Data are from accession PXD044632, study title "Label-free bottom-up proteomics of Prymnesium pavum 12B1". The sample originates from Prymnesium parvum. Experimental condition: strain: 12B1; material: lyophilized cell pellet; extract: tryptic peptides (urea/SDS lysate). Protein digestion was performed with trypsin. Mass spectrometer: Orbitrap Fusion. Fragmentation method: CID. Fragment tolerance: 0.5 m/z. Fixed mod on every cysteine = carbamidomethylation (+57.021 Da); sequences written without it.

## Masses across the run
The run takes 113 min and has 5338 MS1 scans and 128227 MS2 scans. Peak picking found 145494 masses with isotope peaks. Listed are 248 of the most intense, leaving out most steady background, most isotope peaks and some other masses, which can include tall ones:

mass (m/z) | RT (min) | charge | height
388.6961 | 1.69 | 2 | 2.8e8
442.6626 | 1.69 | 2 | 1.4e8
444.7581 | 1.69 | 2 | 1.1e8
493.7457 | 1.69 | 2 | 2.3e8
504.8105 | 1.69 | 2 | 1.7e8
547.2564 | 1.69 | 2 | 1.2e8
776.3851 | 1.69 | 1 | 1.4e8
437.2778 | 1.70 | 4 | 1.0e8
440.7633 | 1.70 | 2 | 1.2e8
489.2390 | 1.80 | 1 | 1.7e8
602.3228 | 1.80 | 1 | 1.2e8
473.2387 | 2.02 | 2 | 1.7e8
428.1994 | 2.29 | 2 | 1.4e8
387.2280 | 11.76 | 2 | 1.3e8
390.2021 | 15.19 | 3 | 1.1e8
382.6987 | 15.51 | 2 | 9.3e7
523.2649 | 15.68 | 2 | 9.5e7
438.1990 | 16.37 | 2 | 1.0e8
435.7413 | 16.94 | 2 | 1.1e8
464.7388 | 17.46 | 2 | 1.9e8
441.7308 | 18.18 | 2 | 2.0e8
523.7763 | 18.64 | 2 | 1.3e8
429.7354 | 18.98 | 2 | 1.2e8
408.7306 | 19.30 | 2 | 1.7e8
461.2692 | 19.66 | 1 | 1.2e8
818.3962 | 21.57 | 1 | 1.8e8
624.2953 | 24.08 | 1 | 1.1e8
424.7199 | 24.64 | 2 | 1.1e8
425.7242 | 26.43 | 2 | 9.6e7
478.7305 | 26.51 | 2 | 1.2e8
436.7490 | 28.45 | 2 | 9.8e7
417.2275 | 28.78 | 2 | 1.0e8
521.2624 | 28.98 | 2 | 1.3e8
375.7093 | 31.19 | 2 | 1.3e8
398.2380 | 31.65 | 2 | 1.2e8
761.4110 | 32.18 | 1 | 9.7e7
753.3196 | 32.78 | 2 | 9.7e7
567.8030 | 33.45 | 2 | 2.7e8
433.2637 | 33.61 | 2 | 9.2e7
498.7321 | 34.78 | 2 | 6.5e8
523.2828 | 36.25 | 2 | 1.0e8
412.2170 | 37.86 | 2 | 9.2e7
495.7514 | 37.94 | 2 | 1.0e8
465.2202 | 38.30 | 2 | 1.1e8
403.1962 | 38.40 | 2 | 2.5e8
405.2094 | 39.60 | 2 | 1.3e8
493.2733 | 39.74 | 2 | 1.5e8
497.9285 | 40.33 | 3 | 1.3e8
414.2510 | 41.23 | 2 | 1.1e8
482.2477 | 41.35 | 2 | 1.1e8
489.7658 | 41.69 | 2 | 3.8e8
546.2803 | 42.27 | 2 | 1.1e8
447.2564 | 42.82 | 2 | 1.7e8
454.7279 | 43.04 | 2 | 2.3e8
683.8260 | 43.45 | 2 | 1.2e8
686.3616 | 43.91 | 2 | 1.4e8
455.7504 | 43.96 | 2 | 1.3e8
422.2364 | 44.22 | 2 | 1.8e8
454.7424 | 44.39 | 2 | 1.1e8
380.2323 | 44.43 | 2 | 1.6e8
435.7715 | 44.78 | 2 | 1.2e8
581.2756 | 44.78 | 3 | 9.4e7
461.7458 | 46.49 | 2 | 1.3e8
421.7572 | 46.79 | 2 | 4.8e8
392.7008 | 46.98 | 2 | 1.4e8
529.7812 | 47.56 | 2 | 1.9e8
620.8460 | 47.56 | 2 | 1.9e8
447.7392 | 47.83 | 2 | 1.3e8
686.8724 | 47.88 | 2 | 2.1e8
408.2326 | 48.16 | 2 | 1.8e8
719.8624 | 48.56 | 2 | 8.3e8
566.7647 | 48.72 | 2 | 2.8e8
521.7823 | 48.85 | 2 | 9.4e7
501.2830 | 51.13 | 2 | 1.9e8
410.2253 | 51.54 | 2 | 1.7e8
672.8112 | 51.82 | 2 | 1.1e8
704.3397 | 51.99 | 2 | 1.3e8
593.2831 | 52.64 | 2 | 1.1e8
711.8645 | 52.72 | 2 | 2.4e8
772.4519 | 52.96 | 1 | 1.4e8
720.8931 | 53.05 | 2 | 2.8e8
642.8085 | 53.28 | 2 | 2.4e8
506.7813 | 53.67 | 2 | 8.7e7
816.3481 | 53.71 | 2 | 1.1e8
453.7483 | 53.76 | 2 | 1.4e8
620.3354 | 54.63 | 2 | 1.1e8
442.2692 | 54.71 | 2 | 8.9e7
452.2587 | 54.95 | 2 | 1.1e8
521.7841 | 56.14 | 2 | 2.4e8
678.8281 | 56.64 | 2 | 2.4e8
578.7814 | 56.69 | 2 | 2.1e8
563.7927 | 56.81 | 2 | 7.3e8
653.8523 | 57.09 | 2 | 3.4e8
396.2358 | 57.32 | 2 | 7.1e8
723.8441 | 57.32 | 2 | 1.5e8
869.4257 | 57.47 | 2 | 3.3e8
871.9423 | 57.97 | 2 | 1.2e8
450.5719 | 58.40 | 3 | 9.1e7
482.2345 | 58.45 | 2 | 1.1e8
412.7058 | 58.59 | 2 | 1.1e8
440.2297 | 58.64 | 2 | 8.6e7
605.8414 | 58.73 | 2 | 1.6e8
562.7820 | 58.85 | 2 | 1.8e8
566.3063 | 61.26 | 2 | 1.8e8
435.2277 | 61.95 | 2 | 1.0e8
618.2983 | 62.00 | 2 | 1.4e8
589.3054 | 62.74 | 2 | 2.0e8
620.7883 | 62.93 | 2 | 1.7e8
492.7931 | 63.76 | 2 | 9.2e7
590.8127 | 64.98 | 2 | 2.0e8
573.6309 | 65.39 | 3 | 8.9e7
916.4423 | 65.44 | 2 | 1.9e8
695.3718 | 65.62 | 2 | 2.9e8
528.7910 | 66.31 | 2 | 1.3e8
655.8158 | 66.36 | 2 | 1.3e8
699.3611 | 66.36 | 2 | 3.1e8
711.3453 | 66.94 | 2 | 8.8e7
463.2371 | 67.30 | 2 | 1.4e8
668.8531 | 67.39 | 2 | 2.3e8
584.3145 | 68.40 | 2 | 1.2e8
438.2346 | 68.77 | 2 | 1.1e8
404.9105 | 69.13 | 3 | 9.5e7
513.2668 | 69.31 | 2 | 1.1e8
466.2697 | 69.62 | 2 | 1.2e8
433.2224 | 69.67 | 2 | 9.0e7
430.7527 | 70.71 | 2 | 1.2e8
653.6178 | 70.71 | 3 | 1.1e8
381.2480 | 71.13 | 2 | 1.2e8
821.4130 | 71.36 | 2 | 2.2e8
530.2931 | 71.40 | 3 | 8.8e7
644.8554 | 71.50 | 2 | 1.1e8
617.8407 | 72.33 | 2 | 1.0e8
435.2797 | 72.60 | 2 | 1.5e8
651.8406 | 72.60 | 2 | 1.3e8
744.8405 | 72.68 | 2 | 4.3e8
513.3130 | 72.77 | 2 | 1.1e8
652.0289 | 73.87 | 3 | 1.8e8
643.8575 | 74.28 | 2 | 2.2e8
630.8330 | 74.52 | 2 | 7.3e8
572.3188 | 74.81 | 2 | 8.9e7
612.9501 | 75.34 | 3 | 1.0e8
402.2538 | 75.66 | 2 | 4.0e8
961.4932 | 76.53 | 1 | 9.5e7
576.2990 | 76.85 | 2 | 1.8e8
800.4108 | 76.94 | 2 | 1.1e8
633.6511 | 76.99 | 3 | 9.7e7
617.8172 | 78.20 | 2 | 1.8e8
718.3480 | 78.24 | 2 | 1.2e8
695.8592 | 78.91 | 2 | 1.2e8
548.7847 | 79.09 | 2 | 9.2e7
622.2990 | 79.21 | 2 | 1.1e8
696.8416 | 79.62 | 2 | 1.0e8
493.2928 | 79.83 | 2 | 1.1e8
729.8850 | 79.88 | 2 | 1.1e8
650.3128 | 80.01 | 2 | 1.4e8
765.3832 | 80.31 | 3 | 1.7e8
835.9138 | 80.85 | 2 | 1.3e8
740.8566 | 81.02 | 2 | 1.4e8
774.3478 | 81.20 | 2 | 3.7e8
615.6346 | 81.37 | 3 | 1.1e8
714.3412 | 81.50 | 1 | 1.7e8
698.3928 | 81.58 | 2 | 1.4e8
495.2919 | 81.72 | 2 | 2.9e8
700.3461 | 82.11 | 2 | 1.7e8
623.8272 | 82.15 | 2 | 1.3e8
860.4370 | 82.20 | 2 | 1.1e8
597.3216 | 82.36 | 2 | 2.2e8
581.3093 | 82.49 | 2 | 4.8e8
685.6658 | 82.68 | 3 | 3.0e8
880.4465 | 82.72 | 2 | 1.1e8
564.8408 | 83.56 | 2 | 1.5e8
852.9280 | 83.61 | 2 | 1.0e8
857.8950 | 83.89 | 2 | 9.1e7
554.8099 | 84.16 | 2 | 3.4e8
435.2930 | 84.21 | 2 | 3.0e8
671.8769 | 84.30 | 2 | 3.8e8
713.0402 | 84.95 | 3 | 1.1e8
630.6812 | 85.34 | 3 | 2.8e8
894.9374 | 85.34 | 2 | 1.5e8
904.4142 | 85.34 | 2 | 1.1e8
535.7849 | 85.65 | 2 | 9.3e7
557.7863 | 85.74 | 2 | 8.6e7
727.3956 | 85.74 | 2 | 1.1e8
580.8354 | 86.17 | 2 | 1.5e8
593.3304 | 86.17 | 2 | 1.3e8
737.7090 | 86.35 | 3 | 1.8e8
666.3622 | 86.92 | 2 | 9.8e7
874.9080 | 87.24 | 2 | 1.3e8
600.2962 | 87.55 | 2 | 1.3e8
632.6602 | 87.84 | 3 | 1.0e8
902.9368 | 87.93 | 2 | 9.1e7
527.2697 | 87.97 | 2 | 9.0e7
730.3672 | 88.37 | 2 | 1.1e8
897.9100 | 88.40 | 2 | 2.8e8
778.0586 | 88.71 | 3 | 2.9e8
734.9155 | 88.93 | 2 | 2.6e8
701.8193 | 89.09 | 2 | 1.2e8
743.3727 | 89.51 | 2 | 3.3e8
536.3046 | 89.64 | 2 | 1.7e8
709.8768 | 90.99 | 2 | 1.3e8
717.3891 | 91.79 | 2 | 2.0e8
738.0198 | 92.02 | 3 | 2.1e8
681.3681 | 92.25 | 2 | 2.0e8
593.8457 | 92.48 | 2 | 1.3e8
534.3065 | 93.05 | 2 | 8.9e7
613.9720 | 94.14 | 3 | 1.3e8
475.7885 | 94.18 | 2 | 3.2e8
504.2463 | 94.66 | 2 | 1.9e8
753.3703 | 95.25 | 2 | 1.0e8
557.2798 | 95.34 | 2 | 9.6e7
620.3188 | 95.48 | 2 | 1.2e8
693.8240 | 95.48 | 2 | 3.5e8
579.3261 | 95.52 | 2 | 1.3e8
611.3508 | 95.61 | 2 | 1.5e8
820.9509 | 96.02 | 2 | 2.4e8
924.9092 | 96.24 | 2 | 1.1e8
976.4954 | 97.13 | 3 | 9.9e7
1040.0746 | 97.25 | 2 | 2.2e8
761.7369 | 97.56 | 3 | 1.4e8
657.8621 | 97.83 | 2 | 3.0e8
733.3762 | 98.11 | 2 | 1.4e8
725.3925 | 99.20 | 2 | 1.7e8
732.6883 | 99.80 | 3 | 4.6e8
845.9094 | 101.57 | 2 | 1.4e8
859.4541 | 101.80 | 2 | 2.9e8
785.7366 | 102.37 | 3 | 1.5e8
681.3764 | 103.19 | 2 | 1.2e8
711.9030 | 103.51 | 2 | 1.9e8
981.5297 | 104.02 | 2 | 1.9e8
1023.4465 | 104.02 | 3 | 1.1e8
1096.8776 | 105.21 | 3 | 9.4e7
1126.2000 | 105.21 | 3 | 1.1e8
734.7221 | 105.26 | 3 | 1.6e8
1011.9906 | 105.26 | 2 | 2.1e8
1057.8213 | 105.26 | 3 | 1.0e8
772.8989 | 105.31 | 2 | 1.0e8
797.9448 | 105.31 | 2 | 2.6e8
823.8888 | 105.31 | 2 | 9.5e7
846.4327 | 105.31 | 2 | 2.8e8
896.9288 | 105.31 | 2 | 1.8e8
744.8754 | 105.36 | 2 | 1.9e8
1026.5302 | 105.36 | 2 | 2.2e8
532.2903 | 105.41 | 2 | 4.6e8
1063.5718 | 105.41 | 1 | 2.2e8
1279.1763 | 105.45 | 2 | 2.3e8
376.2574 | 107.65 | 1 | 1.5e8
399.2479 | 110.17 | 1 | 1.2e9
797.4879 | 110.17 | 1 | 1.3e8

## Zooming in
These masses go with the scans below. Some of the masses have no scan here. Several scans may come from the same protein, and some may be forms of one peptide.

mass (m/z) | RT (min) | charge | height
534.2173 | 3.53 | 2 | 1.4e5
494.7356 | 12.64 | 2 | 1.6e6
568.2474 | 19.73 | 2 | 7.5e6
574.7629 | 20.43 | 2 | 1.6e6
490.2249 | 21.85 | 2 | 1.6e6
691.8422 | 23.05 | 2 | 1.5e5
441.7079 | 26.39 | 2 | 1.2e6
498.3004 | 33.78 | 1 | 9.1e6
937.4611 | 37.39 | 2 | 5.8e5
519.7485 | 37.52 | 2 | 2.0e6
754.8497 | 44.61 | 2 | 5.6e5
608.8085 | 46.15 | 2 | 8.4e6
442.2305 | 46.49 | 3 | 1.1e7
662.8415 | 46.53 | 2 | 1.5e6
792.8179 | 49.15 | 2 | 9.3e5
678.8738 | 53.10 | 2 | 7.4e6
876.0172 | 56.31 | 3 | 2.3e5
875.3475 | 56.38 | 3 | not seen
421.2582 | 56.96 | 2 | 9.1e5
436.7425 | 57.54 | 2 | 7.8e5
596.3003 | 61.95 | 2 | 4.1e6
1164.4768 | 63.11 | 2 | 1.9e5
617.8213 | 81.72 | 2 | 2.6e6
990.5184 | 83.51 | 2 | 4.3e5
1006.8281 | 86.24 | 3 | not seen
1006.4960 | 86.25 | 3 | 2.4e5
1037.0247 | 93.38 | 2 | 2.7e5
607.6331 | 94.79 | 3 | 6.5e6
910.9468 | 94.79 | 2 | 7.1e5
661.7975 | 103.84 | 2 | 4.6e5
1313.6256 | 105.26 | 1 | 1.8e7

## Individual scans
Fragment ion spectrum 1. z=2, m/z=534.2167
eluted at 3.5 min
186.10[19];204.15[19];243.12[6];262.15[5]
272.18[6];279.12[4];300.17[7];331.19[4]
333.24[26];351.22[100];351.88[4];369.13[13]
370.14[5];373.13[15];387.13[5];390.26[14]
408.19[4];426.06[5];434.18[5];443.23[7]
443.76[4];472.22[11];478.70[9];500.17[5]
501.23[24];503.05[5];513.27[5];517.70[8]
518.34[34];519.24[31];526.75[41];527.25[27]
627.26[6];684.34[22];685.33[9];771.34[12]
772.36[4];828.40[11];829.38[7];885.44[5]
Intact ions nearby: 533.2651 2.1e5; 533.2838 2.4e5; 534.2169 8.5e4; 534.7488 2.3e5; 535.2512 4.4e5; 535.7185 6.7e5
Top hit: unassigned

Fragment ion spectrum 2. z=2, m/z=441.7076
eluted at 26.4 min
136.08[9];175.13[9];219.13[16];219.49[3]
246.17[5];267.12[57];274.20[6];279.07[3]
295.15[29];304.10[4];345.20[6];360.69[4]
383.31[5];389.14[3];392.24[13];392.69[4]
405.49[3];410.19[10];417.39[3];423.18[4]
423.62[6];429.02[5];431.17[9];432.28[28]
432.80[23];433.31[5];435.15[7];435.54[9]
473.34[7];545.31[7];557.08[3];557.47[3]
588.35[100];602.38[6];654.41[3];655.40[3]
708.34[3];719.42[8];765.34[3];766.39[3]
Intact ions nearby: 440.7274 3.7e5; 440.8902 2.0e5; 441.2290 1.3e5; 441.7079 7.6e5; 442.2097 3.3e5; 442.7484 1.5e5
Top hit: YMDQAVR
Confidence in the match: 99%
From: Sm domain-containing protein (AB1Y20_005875, A0AB34J1M3)
Peak labels: y1 = 175.13 | y2 = 274.20 | y3 = 345.20 | y4 = 473.34 | y5 = 588.35 | y6 = 719.42 | b2 = 295.15 | b3 = 410.19 | b6 = 708.34 | b3-H2O = 392.24 | a2 = 267.12 | prec-H2O^2 = 432.80

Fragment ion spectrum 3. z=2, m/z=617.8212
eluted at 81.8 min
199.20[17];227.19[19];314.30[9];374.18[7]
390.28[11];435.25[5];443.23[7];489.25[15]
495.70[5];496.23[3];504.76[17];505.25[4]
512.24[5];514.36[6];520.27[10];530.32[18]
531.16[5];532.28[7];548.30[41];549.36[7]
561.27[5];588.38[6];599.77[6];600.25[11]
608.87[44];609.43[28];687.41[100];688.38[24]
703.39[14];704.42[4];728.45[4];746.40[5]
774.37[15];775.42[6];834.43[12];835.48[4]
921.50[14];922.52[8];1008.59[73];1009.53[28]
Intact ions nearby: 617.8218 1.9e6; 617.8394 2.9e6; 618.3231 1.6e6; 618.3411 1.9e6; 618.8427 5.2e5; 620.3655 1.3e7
Top hit: LLSFADVDAQR
Confidence in the match: 99%
From: Plastid lipid-associated protein/fibrillin conserved domain-containing protein (AB1Y20_021516, A0AB34JIG7)
Peak labels: y3 = 374.18 | y4 = 489.25 | y5 = 588.38 | y6 = 703.39 | y7 = 774.37 | y8 = 921.50 | y9 = 1008.59 | y9^2 = 504.76 | y10^2 = 561.27 | b2 = 227.19 | b3 = 314.30 | b5 = 532.28 | b7 = 746.40 | b4-H2O = 443.23 | b5-H2O = 514.36 | b7-H2O = 728.45 | a2 = 199.20 | prec-H2O^2 = 608.87 | y6+i = 704.42 | y7+i = 775.42 | y8+i = 922.52 | y9+i = 1009.53

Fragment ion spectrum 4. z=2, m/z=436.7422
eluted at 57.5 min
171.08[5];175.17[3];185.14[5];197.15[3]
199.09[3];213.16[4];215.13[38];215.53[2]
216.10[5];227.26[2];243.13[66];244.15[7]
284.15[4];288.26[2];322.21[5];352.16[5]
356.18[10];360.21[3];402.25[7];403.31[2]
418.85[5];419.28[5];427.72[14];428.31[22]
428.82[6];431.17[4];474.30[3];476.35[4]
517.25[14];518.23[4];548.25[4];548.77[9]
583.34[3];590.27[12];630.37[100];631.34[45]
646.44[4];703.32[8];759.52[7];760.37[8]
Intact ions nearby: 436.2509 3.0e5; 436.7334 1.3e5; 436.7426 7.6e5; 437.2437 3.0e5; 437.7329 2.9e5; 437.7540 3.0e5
Top hit: LELDNIR
Confidence in the match: 95%
From: Plastid lipid-associated protein/fibrillin conserved domain-containing protein (AB1Y20_021516, A0AB34JIG7)
Peak labels: y1 = 175.17 | y2 = 288.26 | y3 = 402.25 | y4 = 517.25 | y5 = 630.37 | y6 = 759.52 | b2 = 243.13 | b3 = 356.18 | a2 = 215.13 | prec-H2O^2 = 427.72 | y3+i = 403.31 | y4+i = 518.23 | y5+i = 631.34

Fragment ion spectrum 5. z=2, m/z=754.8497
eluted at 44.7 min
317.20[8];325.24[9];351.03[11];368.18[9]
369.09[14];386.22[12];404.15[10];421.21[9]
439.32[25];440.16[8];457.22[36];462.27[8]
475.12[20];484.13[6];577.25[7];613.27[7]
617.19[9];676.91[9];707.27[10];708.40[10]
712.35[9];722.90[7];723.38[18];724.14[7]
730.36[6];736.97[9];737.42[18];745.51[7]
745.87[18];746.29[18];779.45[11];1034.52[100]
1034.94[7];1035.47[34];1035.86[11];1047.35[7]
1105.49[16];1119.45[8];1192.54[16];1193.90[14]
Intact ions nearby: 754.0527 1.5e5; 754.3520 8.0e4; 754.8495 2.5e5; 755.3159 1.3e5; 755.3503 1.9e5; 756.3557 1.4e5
Top hit: STGASAPAAAM[Oxidation]DSSLR
Confidence in the match: 80%
Next best: STGASAP[Oxidation]AAAMDSSLR (confidence 10%)
The fragments leave the site open.
From: Peptidase S59 domain-containing protein (AB1Y20_002790, A0AB34JCT1)
Peak labels (first sequence): y4 = 462.27 | y5 = 577.25 | y10 = 1034.52 | y11 = 1105.49 | y12 = 1192.54 | b4 = 317.20 | b5 = 404.15 | b6 = 475.12 | b12 = 1047.35 | y6-NH3 = 707.27 | b5-H2O = 386.22 | b6-H2O = 457.22 | prec-H2O^2 = 745.87

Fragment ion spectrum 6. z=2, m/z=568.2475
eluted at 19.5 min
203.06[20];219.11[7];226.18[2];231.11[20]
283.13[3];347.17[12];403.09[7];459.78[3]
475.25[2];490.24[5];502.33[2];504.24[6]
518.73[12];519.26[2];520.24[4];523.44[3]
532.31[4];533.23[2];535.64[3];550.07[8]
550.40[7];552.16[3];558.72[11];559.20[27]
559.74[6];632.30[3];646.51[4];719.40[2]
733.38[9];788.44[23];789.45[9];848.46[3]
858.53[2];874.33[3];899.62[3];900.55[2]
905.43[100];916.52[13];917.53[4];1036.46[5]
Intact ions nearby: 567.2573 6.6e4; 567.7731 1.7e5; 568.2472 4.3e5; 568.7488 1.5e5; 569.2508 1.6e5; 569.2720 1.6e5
Top hit: VMGDSSPEADK
Confidence in the match: 99%
From: Thioredoxin domain-containing protein (AB1Y20_008236, A0AB34IWA8)
Peak labels: y7 = 733.38 | y8 = 848.46 | y9 = 905.43 | y10 = 1036.46 | y10^2 = 518.73 | b2 = 231.11 | b4 = 403.09 | b5 = 490.24 | b9 = 874.33 | a2 = 203.06

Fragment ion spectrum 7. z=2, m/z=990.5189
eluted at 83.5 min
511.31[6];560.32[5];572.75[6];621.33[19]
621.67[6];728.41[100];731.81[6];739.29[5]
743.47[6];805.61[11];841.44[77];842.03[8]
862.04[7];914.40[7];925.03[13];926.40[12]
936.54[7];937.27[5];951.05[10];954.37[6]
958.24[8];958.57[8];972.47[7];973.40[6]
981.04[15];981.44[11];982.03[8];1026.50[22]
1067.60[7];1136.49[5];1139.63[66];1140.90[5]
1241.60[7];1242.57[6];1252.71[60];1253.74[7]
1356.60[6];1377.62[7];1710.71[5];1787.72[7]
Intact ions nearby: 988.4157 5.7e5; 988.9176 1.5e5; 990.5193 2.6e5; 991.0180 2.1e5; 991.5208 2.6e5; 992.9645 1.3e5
Top hit: AVVQAEEGELILPADQAAR
Confidence in the match: 90%
From: CSC1/OSCA1-like 7TM region domain-containing protein (AB1Y20_001684, A0AB34KCC9)
Peak labels: y5 = 560.32 | y7 = 728.41 | y8 = 841.44 | y10 = 1067.60 | b10 = 1026.50 | b11 = 1139.63 | b12 = 1252.71 | y9-H2O = 936.54 | prec-H2O^2 = 981.04

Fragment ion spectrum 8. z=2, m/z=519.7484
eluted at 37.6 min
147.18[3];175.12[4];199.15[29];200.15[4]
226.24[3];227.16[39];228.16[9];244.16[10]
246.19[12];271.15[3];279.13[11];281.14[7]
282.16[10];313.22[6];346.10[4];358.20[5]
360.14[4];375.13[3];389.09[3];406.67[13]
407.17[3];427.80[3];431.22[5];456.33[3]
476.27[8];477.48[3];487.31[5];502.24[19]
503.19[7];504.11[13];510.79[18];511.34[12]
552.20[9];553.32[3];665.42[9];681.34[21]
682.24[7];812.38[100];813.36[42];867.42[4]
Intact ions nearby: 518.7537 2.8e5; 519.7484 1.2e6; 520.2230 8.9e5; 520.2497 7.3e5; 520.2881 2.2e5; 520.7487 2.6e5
Top hit: LLMETCGSK
Confidence in the match: 99%
From: Protein kinase domain-containing protein (AB1Y20_013284, A0AB34IL67)
Peak labels: y1 = 147.18 | y4^2 = 226.24 | y5 = 552.20 | y6 = 681.34 | y7 = 812.38 | y7^2 = 406.67 | b2 = 227.16 | b3 = 358.20 | b4 = 487.31 | a2 = 199.15 | prec-H2O^2 = 510.79 | y5+i = 553.32 | y6+i = 682.24 | y7+i = 813.36

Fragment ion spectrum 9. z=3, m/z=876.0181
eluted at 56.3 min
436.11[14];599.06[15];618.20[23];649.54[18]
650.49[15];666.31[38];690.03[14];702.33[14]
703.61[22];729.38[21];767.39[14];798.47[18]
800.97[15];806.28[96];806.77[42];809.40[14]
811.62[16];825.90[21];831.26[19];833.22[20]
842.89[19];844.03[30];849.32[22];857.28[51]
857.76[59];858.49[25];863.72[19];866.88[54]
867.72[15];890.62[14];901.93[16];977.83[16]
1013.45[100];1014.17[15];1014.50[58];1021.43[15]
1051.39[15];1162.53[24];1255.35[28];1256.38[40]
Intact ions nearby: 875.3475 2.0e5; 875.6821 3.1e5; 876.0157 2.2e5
Top hit: TSIHQEMDAPMQDEDETTEECK with an M+2 precursor
Confidence in the match: 60%
From: Uncharacterized protein (AB1Y20_023385, A0AB34JEC3), if the peptide is right
Peak labels: y3 = 436.11 | y5 = 666.31 | y6 = 767.39 | y10 = 1255.35 | y13^2 = 806.28 | b9 = 1013.45 | b7-H2O = 809.40 | b14-H2O^2 = 798.47

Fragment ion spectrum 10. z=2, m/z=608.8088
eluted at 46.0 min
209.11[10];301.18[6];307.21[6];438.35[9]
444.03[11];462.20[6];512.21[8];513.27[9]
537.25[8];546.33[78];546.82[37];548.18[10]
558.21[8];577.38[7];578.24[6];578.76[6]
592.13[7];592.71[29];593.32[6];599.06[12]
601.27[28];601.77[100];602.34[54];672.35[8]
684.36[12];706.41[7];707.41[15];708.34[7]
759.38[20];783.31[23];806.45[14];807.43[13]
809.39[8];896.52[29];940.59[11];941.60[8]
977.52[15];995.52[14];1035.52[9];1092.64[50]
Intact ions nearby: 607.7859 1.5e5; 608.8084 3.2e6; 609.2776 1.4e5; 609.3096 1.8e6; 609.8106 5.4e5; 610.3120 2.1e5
Top hit: none found

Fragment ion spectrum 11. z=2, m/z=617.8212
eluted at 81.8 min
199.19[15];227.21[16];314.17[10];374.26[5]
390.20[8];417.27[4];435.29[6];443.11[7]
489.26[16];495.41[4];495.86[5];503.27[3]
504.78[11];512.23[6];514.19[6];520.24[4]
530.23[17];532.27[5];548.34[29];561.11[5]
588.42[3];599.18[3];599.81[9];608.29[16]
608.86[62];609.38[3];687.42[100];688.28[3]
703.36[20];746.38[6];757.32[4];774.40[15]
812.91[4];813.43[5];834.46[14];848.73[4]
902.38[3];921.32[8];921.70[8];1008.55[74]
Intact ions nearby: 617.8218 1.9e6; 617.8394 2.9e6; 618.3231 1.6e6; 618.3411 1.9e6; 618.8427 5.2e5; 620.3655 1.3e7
The same precursor as scan 3 and at about the same time. Shared peaks include scan 3's y3, y4, y5, y6, y7, y8, y9 and y9^2.
Top hit: LLSFADVDAQR
Confidence in the match: 99%
From: Plastid lipid-associated protein/fibrillin conserved domain-containing protein (AB1Y20_021516, A0AB34JIG7)
Peak labels: y3 = 374.26 | y4 = 489.26 | y5 = 588.42 | y6 = 703.36 | y7 = 774.40 | y8 = 921.32 | y9 = 1008.55 | y9^2 = 504.78 | b2 = 227.21 | b3 = 314.17 | b5 = 532.27 | b7 = 746.38 | y7-NH3 = 757.32 | b4-H2O = 443.11 | b5-H2O = 514.19 | a2 = 199.19 | prec-H2O^2 = 608.86

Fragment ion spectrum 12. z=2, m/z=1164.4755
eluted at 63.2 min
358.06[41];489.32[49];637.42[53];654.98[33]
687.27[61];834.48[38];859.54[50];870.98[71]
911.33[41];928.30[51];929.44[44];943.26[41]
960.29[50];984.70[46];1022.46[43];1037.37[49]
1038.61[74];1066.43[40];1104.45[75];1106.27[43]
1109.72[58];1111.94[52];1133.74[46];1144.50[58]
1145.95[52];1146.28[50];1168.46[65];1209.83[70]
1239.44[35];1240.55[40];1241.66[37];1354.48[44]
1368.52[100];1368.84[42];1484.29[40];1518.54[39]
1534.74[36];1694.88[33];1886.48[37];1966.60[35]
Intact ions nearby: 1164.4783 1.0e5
Top hit: AASDPMEEEEATNSTGATEMTR
Confidence in the match: 60%
From: Protein kinase domain-containing protein (AB1Y20_000953, A0AB34K6B5), if the peptide is right
Peak labels: y5 = 637.42 | y11 = 1168.46 | y12 = 1239.44 | y13 = 1368.52 | b9 = 960.29

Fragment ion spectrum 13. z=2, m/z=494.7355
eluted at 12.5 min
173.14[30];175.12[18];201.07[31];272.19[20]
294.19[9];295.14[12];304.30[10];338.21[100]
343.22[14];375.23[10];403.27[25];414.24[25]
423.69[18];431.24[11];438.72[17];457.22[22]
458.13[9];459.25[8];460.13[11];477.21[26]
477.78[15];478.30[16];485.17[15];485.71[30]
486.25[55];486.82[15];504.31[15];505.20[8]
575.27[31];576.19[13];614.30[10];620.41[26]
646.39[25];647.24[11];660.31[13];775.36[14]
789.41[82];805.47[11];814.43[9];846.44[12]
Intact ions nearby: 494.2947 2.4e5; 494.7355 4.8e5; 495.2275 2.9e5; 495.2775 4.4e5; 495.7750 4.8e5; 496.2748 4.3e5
Top hit: AAAEAAEAER
Confidence in the match: 99%
From: Plastid lipid-associated protein/fibrillin conserved domain-containing protein (AB1Y20_021516, A0AB34JIG7)
Peak labels: y1 = 175.12 | y2 = 304.30 | y3 = 375.23 | y4 = 504.31 | y5 = 575.27 | y6 = 646.39 | y7 = 775.36 | y8 = 846.44 | b4 = 343.22 | b5 = 414.24 | b7 = 614.30 | b9 = 814.43 | prec-H2O^2 = 485.71 | y5+i = 576.19 | y6+i = 647.24

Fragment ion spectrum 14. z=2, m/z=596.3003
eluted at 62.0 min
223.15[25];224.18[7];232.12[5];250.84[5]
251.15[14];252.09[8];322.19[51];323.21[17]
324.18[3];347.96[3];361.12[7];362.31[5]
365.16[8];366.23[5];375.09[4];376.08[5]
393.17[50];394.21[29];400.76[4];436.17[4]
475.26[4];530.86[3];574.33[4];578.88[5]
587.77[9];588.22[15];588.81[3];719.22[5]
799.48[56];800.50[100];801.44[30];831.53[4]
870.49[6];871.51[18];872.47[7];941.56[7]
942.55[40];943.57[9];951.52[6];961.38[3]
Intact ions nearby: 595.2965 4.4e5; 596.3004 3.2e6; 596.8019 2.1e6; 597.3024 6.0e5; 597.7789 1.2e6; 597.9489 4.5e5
Top hit: SYAAPEVLEGR
Confidence in the match: 99%
From: Protein kinase domain-containing protein (AB1Y20_013284, A0AB34IL67)
Peak labels: y2 = 232.12 | y3 = 361.12 | y7 = 799.48 | y8 = 870.49 | y9 = 941.56 | b2 = 251.15 | b3 = 322.19 | b4 = 393.17 | b8 = 831.53 | b9-H2O = 942.55 | a2 = 223.15 | a4 = 365.16 | prec-NH3^2 = 588.22 | b9-H2O+i = 943.57

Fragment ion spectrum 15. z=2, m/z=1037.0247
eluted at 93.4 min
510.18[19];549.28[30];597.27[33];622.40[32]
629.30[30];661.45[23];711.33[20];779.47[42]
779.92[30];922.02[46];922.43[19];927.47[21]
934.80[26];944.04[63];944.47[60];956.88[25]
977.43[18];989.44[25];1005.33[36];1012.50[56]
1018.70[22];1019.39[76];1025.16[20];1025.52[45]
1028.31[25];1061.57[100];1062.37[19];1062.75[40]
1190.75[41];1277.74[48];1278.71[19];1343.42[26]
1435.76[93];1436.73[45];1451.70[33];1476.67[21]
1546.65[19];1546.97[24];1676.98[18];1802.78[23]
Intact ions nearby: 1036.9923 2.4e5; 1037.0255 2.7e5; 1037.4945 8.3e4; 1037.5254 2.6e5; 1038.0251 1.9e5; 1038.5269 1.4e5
Top hit: GEPLLQGTSEPDQVNTIFK
Confidence in the match: 90%
From: Protein kinase domain-containing protein (AB1Y20_000953, A0AB34K6B5)
Peak labels: y5 = 622.40 | y9 = 1061.57 | y10 = 1190.75 | y11 = 1277.74 | y13 = 1435.76 | y15 = 1676.98 | y17^2 = 944.04 | b5 = 510.18 | b10 = 1012.50 | b14 = 1451.70 | b8-NH3 = 779.47 | prec-H2O^2 = 1028.31 | y11+i = 1278.71 | y13+i = 1436.73

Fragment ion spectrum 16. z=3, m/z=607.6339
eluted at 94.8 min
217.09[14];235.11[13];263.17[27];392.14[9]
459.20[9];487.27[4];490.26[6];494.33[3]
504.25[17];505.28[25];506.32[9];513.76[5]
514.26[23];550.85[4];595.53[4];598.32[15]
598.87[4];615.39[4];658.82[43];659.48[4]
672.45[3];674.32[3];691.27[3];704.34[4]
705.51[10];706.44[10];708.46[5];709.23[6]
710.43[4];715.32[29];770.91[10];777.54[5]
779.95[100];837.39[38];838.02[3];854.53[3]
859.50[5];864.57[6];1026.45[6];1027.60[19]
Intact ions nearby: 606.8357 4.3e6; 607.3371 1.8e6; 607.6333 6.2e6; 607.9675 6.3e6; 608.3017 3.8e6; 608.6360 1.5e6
Top hit: FDELSETYKDVSFLK
Confidence in the match: 99%
From: Thioredoxin domain-containing protein (AB1Y20_008236, A0AB34IWA8)
Peak labels: y4 = 494.33 | y6 = 708.46 | y9^2 = 550.85 | y11^2 = 658.82 | y12^2 = 715.32 | y13^2 = 779.95 | y14^2 = 837.39 | b2 = 263.17 | b3 = 392.14 | b4 = 505.28 | y13-H2O^2 = 770.91 | b4-H2O = 487.27 | a2 = 235.11 | b4+i = 506.32

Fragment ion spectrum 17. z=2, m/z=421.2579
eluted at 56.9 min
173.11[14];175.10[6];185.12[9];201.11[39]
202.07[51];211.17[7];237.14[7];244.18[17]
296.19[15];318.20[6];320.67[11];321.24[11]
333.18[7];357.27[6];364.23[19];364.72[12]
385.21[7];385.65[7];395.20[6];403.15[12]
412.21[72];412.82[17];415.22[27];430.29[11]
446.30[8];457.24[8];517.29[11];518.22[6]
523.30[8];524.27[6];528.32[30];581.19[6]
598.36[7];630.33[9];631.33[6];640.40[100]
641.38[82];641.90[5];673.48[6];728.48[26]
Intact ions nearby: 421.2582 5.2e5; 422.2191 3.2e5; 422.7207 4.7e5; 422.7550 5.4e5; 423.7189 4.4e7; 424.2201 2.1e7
Top hit: LSLANVPK
Confidence in the match: 99%
From: CSC1/OSCA1-like 7TM region domain-containing protein (AB1Y20_001684, A0AB34KCC9)
Peak labels: y2 = 244.18 | y4 = 457.24 | y5 = 528.32 | y6 = 641.38 | y6^2 = 321.24 | y7 = 728.48 | y7^2 = 364.72 | b2 = 201.11 | b4 = 385.21 | b6 = 598.36 | b3-H2O = 296.19 | a2 = 173.11 | a4 = 357.27 | prec-H2O^2 = 412.21

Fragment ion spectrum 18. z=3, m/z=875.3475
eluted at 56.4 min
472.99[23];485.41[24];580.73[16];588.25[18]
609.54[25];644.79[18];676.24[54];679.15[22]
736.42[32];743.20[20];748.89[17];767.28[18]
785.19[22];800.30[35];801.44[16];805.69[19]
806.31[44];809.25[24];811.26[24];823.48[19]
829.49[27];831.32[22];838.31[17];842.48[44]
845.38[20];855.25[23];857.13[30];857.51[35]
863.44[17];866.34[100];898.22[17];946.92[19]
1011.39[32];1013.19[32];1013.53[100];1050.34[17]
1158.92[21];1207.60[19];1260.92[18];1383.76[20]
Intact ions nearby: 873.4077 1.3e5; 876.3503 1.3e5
Top hit: TSIHQEMDAPMQDEDETTEECK
Confidence in the match: 60%
From: Uncharacterized protein (AB1Y20_023385, A0AB34JEC3), if the peptide is right
Peak labels: y6 = 767.28 | y8 = 1011.39 | y11 = 1383.76 | y13^2 = 806.31 | b9 = 1013.53 | b13^2 = 743.20 | y12-H2O^2 = 748.89 | b7-H2O = 809.25 | b12-H2O^2 = 676.24

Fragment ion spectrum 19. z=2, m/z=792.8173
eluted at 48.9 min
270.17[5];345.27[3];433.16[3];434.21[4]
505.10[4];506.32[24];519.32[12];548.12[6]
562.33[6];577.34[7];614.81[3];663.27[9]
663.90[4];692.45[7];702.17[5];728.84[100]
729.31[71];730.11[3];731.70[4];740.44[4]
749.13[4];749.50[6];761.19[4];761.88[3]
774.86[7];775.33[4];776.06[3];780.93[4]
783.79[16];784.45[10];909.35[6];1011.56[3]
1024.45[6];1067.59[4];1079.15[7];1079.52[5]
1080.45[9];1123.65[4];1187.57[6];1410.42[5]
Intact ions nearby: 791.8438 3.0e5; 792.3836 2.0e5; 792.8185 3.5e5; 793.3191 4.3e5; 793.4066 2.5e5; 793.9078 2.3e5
Top hit: GAPGDYDDGCAPAYR
Confidence in the match: 99%
From: Protein kinase domain-containing protein (AB1Y20_013284, A0AB34IL67)
Peak labels: y4 = 506.32 | y5 = 577.34 | y8 = 909.35 | y9 = 1024.45 | y10 = 1187.57 | y13^2 = 728.84 | b11 = 1079.52 | b14 = 1410.42 | prec-H2O^2 = 783.79

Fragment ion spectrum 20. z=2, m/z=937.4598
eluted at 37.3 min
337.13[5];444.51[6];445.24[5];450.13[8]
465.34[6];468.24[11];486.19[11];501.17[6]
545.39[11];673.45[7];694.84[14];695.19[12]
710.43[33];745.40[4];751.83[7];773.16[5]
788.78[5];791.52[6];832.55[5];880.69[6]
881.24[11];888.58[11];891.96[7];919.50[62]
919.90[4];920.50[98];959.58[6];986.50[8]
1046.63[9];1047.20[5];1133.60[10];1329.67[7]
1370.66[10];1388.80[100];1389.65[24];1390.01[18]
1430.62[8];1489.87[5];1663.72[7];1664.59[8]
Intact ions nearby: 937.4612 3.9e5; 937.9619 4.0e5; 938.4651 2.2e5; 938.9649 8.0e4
Top hit: LPSSTPGTSSASQQTPATR
Confidence in the match: 99%
From: Peptidase S59 domain-containing protein (AB1Y20_002790, A0AB34JCT1)
Peak labels: y4 = 444.51 | y5 = 545.39 | y6 = 673.45 | y8 = 888.58 | y9 = 959.58 | y10 = 1046.63 | y11 = 1133.60 | y14 = 1388.80 | y14^2 = 694.84 | y15 = 1489.87 | y15^2 = 745.40 | y16^2 = 788.78 | y17 = 1663.72 | y17^2 = 832.55 | y18^2 = 881.24 | b5 = 486.19 | b11 = 986.50 | b14 = 1329.67 | b15 = 1430.62 | y14-H2O = 1370.66 | b5-H2O = 468.24 | y14+i = 1389.65 | y17+i = 1664.59

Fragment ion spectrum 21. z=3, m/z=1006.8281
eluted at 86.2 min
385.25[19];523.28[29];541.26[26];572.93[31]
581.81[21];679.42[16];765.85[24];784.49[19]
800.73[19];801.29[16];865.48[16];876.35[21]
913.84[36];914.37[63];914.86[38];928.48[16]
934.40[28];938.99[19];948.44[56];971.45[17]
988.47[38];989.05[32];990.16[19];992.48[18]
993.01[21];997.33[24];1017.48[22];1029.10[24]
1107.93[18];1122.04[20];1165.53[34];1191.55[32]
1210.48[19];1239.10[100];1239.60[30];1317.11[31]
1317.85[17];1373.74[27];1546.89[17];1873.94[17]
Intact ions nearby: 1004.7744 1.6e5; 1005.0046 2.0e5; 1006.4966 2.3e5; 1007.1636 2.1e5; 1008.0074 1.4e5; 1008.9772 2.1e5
Top hit: SSPLGVFSSVDDPEPETEPPPPSRPAVAR with an M+1 precursor
Confidence in the match: 90%
From: Protein kinase domain-containing protein (AB1Y20_000953, A0AB34K6B5)
Peak labels: y11^2 = 572.93 | y15^2 = 800.73 | y16^2 = 865.48 | y17^2 = 914.37 | y18^2 = 971.45 | y19^2 = 1029.10 | y21^2 = 1122.04 | y22^2 = 1165.53 | y23^2 = 1239.10 | y25^2 = 1317.11 | y26^2 = 1373.74 | y27^3 = 948.44 | b4 = 385.25 | b6 = 541.26 | b12 = 1191.55 | b18 = 1873.94 | b6-H2O = 523.28 | b18-H2O^2 = 928.48

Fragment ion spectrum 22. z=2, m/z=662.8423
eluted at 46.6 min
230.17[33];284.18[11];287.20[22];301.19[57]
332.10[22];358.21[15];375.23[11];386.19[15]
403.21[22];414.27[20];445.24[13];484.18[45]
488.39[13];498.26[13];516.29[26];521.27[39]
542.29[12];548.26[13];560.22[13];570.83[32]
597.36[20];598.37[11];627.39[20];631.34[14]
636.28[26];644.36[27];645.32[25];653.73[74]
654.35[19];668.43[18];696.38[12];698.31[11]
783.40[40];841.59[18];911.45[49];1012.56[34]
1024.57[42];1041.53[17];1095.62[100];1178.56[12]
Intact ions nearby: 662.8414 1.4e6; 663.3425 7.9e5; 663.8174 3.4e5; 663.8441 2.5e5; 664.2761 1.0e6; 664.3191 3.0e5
Top hit: TQALQDAIEAHK
Confidence in the match: 99%
From: Thioredoxin domain-containing protein (AB1Y20_008236, A0AB34IWA8)
Peak labels: y4 = 484.18 | y5 = 597.36 | y6 = 668.43 | y7 = 783.40 | y8 = 911.45 | y9 = 1024.57 | y10 = 1095.62 | y10^2 = 548.26 | b2 = 230.17 | b3 = 301.19 | b4 = 414.27 | b5 = 542.29 | b8 = 841.59 | b10 = 1041.53 | b11 = 1178.56 | a4 = 386.19 | y2 or b3-NH3 = 284.18 | prec-H2O^2 = 653.73

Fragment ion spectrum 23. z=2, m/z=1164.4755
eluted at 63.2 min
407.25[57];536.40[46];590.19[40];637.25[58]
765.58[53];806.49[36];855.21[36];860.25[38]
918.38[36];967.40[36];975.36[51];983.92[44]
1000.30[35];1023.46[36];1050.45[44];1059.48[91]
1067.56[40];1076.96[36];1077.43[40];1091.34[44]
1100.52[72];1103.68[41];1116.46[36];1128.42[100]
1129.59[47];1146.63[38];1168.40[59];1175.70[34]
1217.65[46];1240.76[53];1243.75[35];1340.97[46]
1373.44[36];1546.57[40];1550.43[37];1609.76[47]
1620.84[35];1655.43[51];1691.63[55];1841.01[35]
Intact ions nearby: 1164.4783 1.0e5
Top hit: AASDPMEEEEATNSTGATEMTR
Confidence in the match: 90%
From: Protein kinase domain-containing protein (AB1Y20_000953, A0AB34K6B5)
Peak labels: y3 = 407.25 | y4 = 536.40 | y5 = 637.25 | y7 = 765.58 | y10 = 1067.56 | y11 = 1168.40 | b16 = 1620.84 | b17 = 1691.63

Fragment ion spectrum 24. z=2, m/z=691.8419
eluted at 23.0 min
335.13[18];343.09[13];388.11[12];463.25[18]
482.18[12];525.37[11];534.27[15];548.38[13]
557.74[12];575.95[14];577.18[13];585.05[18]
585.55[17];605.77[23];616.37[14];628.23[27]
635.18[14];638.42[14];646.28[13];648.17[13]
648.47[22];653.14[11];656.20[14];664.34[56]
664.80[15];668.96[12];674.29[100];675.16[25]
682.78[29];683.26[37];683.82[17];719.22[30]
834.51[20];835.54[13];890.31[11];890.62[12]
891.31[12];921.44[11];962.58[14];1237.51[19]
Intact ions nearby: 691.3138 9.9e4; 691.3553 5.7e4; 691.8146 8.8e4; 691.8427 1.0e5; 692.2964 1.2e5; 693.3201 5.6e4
Top hit: DVQMQQQHQIK
Confidence in the match: 90%
From: Uncharacterized protein (AB1Y20_013408, A0AB34IHM5)
Peak labels: y3 = 388.11 | y4 = 525.37 | y5 = 653.14 | b3 = 343.09 | y9^2 or b5-NH3 = 585.05 | prec-H2O^2 = 683.26

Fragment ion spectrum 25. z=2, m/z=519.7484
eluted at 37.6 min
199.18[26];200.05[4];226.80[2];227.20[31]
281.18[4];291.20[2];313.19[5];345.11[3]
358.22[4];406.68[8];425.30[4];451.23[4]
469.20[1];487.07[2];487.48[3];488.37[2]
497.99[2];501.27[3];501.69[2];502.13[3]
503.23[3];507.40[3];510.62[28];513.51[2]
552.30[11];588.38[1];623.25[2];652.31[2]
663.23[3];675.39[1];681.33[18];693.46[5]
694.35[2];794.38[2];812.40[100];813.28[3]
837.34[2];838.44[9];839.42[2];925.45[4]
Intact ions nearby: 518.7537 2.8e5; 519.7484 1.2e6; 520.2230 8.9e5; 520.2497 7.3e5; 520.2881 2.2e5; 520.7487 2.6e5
Same precursor as scan 8 and at about the same time. The peaks in common include that scan's b2, b3, y5, y6, y7 and y7^2.
Top hit: LLMETCGSK
Confidence in the match: 99%
From: Protein kinase domain-containing protein (AB1Y20_013284, A0AB34IL67)
Peak labels: y3 = 291.20 | y4 = 451.23 | y5 = 552.30 | y6 = 681.33 | y7 = 812.40 | y7^2 = 406.68 | y8 = 925.45 | b2 = 227.20 | b3 = 358.22 | b5 = 588.38 | y6-H2O = 663.23 | y7-H2O = 794.38 | a2 = 199.18 | prec-H2O^2 = 510.62 | y7+i = 813.28

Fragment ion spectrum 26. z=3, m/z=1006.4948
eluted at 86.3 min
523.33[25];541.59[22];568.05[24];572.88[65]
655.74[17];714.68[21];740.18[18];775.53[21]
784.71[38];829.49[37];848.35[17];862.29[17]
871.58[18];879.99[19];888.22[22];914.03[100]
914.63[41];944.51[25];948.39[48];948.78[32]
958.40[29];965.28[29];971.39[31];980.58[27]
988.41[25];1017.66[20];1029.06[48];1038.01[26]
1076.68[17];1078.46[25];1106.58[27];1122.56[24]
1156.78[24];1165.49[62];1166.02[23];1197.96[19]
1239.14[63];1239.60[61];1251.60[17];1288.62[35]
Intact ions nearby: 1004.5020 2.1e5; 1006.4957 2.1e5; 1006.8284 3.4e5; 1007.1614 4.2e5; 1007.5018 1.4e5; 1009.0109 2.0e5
Top hit: SSPLGVFSSVDDPEPETEPPPPSRPAVAR
Confidence in the match: 90%
From: Protein kinase domain-containing protein (AB1Y20_000953, A0AB34K6B5)
Peak labels: y11^2 = 572.88 | y17^2 = 914.03 | y18^2 = 971.39 | y19^2 = 1029.06 | y20^2 = 1078.46 | y22^2 = 1165.49 | y23^2 = 1239.14 | y27^3 = 948.78 | b8 = 775.53 | b9 = 862.29 | b11 = 1076.68 | y22-H2O^2 = 1156.78 | b6-H2O = 523.33 | b13 or y24^2 = 1288.62

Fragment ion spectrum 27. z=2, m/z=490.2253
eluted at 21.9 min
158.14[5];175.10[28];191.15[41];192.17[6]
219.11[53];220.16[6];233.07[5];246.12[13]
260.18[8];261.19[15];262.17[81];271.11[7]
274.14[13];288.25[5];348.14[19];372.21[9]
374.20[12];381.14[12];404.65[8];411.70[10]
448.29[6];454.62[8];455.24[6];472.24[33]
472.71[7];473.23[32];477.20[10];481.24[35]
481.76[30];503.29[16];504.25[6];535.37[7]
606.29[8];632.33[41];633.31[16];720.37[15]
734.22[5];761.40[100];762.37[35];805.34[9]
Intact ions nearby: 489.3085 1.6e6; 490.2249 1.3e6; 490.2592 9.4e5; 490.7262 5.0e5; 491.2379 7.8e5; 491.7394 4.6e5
Top hit: AFEEEQAR
Confidence in the match: 98%
From: Plastid lipid-associated protein/fibrillin conserved domain-containing protein (AB1Y20_021516, A0AB34JIG7)
Peak labels: y1 = 175.10 | y2 = 246.12 | y3 = 374.20 | y4 = 503.29 | y5 = 632.33 | y6 = 761.40 | y6^2 = 381.14 | y7^2 = 454.62 | b2 = 219.11 | b3 = 348.14 | b4 = 477.20 | b5 = 606.29 | b6 = 734.22 | b7 = 805.34 | y1-NH3 = 158.14 | y6-H2O^2 = 372.21 | a2 = 191.15 | prec-H2O^2 = 481.24 | y4+i = 504.25 | y5+i = 633.31 | y6+i = 762.37

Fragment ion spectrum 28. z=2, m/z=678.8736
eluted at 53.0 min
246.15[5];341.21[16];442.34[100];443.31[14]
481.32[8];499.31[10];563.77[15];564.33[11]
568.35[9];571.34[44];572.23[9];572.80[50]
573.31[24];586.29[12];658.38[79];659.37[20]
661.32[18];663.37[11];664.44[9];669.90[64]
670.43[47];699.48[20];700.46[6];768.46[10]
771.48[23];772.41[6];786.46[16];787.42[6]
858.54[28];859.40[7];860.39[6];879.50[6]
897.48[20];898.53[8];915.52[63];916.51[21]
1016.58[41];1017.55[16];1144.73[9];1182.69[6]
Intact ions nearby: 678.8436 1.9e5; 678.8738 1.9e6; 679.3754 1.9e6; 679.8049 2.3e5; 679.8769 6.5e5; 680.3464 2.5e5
Top hit: VIQTGSLSEPVAR
Confidence in the match: 99%
From: Protein kinase domain-containing protein (AB1Y20_013284, A0AB34IL67)
Peak labels: y2 = 246.15 | y5 = 571.34 | y6 = 658.38 | y7 = 771.48 | y8 = 858.54 | y9 = 915.52 | y10 = 1016.58 | y11 = 1144.73 | y11^2 = 572.80 | b3 = 341.21 | b5 = 499.31 | b6 = 586.29 | b7 = 699.48 | b8 = 786.46 | b12 = 1182.69 | b5-H2O = 481.32 | b6-H2O = 568.35 | b8-H2O = 768.46 | y4 or b4 = 442.34 | b9-H2O or y9-H2O = 897.48 | prec-H2O^2 = 669.90 | y5+i = 572.23 | y6+i = 659.37 | b7+i = 700.46 | y7+i = 772.41 | b8+i = 787.42 | y8+i = 859.40 | y9+i = 916.51 | y10+i = 1017.55

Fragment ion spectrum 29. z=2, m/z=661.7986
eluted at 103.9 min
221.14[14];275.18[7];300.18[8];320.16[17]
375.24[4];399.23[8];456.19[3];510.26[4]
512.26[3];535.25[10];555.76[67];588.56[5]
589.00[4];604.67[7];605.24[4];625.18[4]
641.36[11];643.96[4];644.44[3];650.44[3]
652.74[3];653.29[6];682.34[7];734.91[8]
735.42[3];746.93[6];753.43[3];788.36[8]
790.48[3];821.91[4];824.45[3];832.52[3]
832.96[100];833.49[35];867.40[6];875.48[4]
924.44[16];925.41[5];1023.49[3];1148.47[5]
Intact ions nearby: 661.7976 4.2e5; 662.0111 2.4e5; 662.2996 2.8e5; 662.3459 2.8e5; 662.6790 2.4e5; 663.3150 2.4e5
Top hit: [Acetyl]-AWVGNAFCAER
Confidence in the match: 99%
From: TLC domain-containing protein (AB1Y20_001383, A0AB34K855)
Peak labels: y3 = 375.24 | y4 = 535.25 | y5 = 682.34 | y6 = 753.43 | y7 = 867.40 | y8 = 924.44 | y9 = 1023.49 | y9^2 = 512.26 | y10^2 = 605.24 | b2 = 300.18 | b3 = 399.23 | b4 = 456.19 | b6 = 641.36 | b7 = 788.36 | b10 = 1148.47 | y6-H2O = 735.42 | y8+i = 925.41

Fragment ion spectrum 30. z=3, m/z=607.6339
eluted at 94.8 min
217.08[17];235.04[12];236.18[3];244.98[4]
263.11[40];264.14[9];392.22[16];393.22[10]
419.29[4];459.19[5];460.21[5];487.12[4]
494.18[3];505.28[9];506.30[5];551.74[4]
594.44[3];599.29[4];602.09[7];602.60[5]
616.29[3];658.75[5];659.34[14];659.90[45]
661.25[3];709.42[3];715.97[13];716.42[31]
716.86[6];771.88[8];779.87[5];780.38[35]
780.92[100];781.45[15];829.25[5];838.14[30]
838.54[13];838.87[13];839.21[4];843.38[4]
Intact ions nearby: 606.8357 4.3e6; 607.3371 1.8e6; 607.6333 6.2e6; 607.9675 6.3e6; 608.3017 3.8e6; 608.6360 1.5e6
The same precursor as scan 16 and at about the same time. Shared peaks include scan 16's b2, b3, b4 and y13^2.
Top hit: FDELSETYKDVSFLK
Confidence in the match: 90%
From: Thioredoxin domain-containing protein (AB1Y20_008236, A0AB34IWA8)
Peak labels: y11^2 = 659.34 | y13^2 = 780.38 | b2 = 263.11 | b3 = 392.22 | b4 = 505.28 | b14^2 = 838.14 | a2 = 235.04

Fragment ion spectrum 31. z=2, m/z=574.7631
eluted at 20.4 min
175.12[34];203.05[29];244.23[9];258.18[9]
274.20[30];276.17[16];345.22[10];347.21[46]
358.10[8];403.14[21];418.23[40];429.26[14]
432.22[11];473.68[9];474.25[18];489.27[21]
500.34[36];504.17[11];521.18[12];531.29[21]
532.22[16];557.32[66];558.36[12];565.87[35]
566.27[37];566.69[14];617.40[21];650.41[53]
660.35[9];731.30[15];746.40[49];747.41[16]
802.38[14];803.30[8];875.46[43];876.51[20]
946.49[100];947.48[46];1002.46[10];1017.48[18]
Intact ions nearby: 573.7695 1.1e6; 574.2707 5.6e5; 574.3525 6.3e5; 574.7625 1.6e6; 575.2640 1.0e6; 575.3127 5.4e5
Top hit: MAAEEQAAAEK
Confidence in the match: 99%
From: Plastid lipid-associated protein/fibrillin conserved domain-containing protein (AB1Y20_021516, A0AB34JIG7)
Peak labels: y2 = 276.17 | y3 = 347.21 | y4 = 418.23 | y5 = 489.27 | y6 = 617.40 | y7 = 746.40 | y8 = 875.46 | y9 = 946.49 | y9^2 = 473.68 | y10 = 1017.48 | b2 = 203.05 | b3 = 274.20 | b4 = 403.14 | b5 = 532.22 | b6 = 660.35 | b7 = 731.30 | b8 = 802.38 | b10 = 1002.46 | y2-H2O = 258.18 | y8-H2O^2 = 429.26 | a2 = 175.12 | a5 = 504.17 | prec-H2O^2 = 565.87 | y7+i = 747.41 | b8+i = 803.30 | y8+i = 876.51 | y9+i = 947.48

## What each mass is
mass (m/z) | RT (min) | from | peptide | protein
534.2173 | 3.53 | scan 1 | no label | -
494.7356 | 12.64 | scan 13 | AAAEAAEAER | Plastid lipid-associated protein/fibrillin conserved domain-containing protein (A0AB34JIG7)
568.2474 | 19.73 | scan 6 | VMGDSSPEADK | Thioredoxin domain-containing protein (A0AB34IWA8)
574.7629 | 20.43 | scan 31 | MAAEEQAAAEK | Plastid lipid-associated protein/fibrillin conserved domain-containing protein (A0AB34JIG7)
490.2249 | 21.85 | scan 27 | AFEEEQAR | Plastid lipid-associated protein/fibrillin conserved domain-containing protein (A0AB34JIG7)
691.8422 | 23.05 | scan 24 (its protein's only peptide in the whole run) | DVQMQQQHQIK | Uncharacterized protein (A0AB34IHM5) (rests on one peptide)
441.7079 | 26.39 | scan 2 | YMDQAVR | Sm domain-containing protein (A0AB34J1M3)
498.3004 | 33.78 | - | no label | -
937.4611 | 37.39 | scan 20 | LPSSTPGTSSASQQTPATR | Peptidase S59 domain-containing protein (A0AB34JCT1)
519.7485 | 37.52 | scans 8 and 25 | LLMETCGSK | Protein kinase domain-containing protein (A0AB34IL67)
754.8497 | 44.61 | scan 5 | STGASAPAAAM[Oxidation]DSSLR (site uncertain) | Peptidase S59 domain-containing protein (A0AB34JCT1)
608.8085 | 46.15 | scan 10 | no label | -
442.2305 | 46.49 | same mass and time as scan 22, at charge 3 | TQALQDAIEAHK | Thioredoxin domain-containing protein (A0AB34IWA8)
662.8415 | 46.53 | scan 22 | TQALQDAIEAHK | Thioredoxin domain-containing protein (A0AB34IWA8)
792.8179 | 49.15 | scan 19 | GAPGDYDDGCAPAYR | Protein kinase domain-containing protein (A0AB34IL67)
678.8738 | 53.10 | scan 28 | VIQTGSLSEPVAR | Protein kinase domain-containing protein (A0AB34IL67)
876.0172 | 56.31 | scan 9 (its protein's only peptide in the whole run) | TSIHQEMDAPMQDEDETTEECK with an M+2 precursor (uncertain) | Uncharacterized protein (A0AB34JEC3), if the peptide is right (rests on one peptide)
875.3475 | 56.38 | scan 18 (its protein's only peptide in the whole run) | TSIHQEMDAPMQDEDETTEECK (uncertain) | Uncharacterized protein (A0AB34JEC3), if the peptide is right (rests on one peptide)
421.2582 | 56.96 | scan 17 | LSLANVPK | CSC1/OSCA1-like 7TM region domain-containing protein (A0AB34KCC9)
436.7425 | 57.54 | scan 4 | LELDNIR | Plastid lipid-associated protein/fibrillin conserved domain-containing protein (A0AB34JIG7)
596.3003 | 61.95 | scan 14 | SYAAPEVLEGR | Protein kinase domain-containing protein (A0AB34IL67)
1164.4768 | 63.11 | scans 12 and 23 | AASDPMEEEEATNSTGATEMTR | Protein kinase domain-containing protein (A0AB34K6B5)
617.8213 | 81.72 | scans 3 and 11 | LLSFADVDAQR | Plastid lipid-associated protein/fibrillin conserved domain-containing protein (A0AB34JIG7)
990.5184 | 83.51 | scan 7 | AVVQAEEGELILPADQAAR | CSC1/OSCA1-like 7TM region domain-containing protein (A0AB34KCC9)
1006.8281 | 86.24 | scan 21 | SSPLGVFSSVDDPEPETEPPPPSRPAVAR with an M+1 precursor | Protein kinase domain-containing protein (A0AB34K6B5)
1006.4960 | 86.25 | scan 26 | SSPLGVFSSVDDPEPETEPPPPSRPAVAR | Protein kinase domain-containing protein (A0AB34K6B5)
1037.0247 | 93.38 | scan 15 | GEPLLQGTSEPDQVNTIFK | Protein kinase domain-containing protein (A0AB34K6B5)
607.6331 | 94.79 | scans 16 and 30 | FDELSETYKDVSFLK | Thioredoxin domain-containing protein (A0AB34IWA8)
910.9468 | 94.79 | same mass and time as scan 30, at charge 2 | FDELSETYKDVSFLK | Thioredoxin domain-containing protein (A0AB34IWA8)
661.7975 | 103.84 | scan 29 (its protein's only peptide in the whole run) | [Acetyl]-AWVGNAFCAER | TLC domain-containing protein (A0AB34K855) (rests on one peptide)
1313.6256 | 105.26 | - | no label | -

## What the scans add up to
- Scans 3, 4, 11, 13, 27 and 31: 5 peptides of Plastid lipid-associated protein/fibrillin conserved domain-containing protein (AB1Y20_021516, A0AB34JIG7). These scans cover residues 108-115, 118-127, 188-198, 327-337 and 455-461 of its 557 residues.
- Scans 5 and 20: 2 peptides of Peptidase S59 domain-containing protein (AB1Y20_002790, A0AB34JCT1). These scans cover residues 656-671 and 750-768 of its 1006 residues.
- Scans 6, 16, 22 and 30: 3 peptides of Thioredoxin domain-containing protein (AB1Y20_008236, A0AB34IWA8). These scans cover residues 92-117 and 147-158 of its 158 residues.
- Scans 7 and 17: 2 peptides of CSC1/OSCA1-like 7TM region domain-containing protein (AB1Y20_001684, A0AB34KCC9). These scans cover residues 136-143 and 277-295 of its 813 residues.
- Scans 8, 14, 19, 25 and 28: 4 peptides of Protein kinase domain-containing protein (AB1Y20_013284, A0AB34IL67). These scans cover residues 94-106, 170-189 and 312-326 of its 354 residues.
- Scans 15, 21, 23 and 26: 3 peptides of Protein kinase domain-containing protein (AB1Y20_000953, A0AB34K6B5). These scans cover residues 73-101, 153-174 and 405-423 of its 593 residues. Scan 12 may belong here too.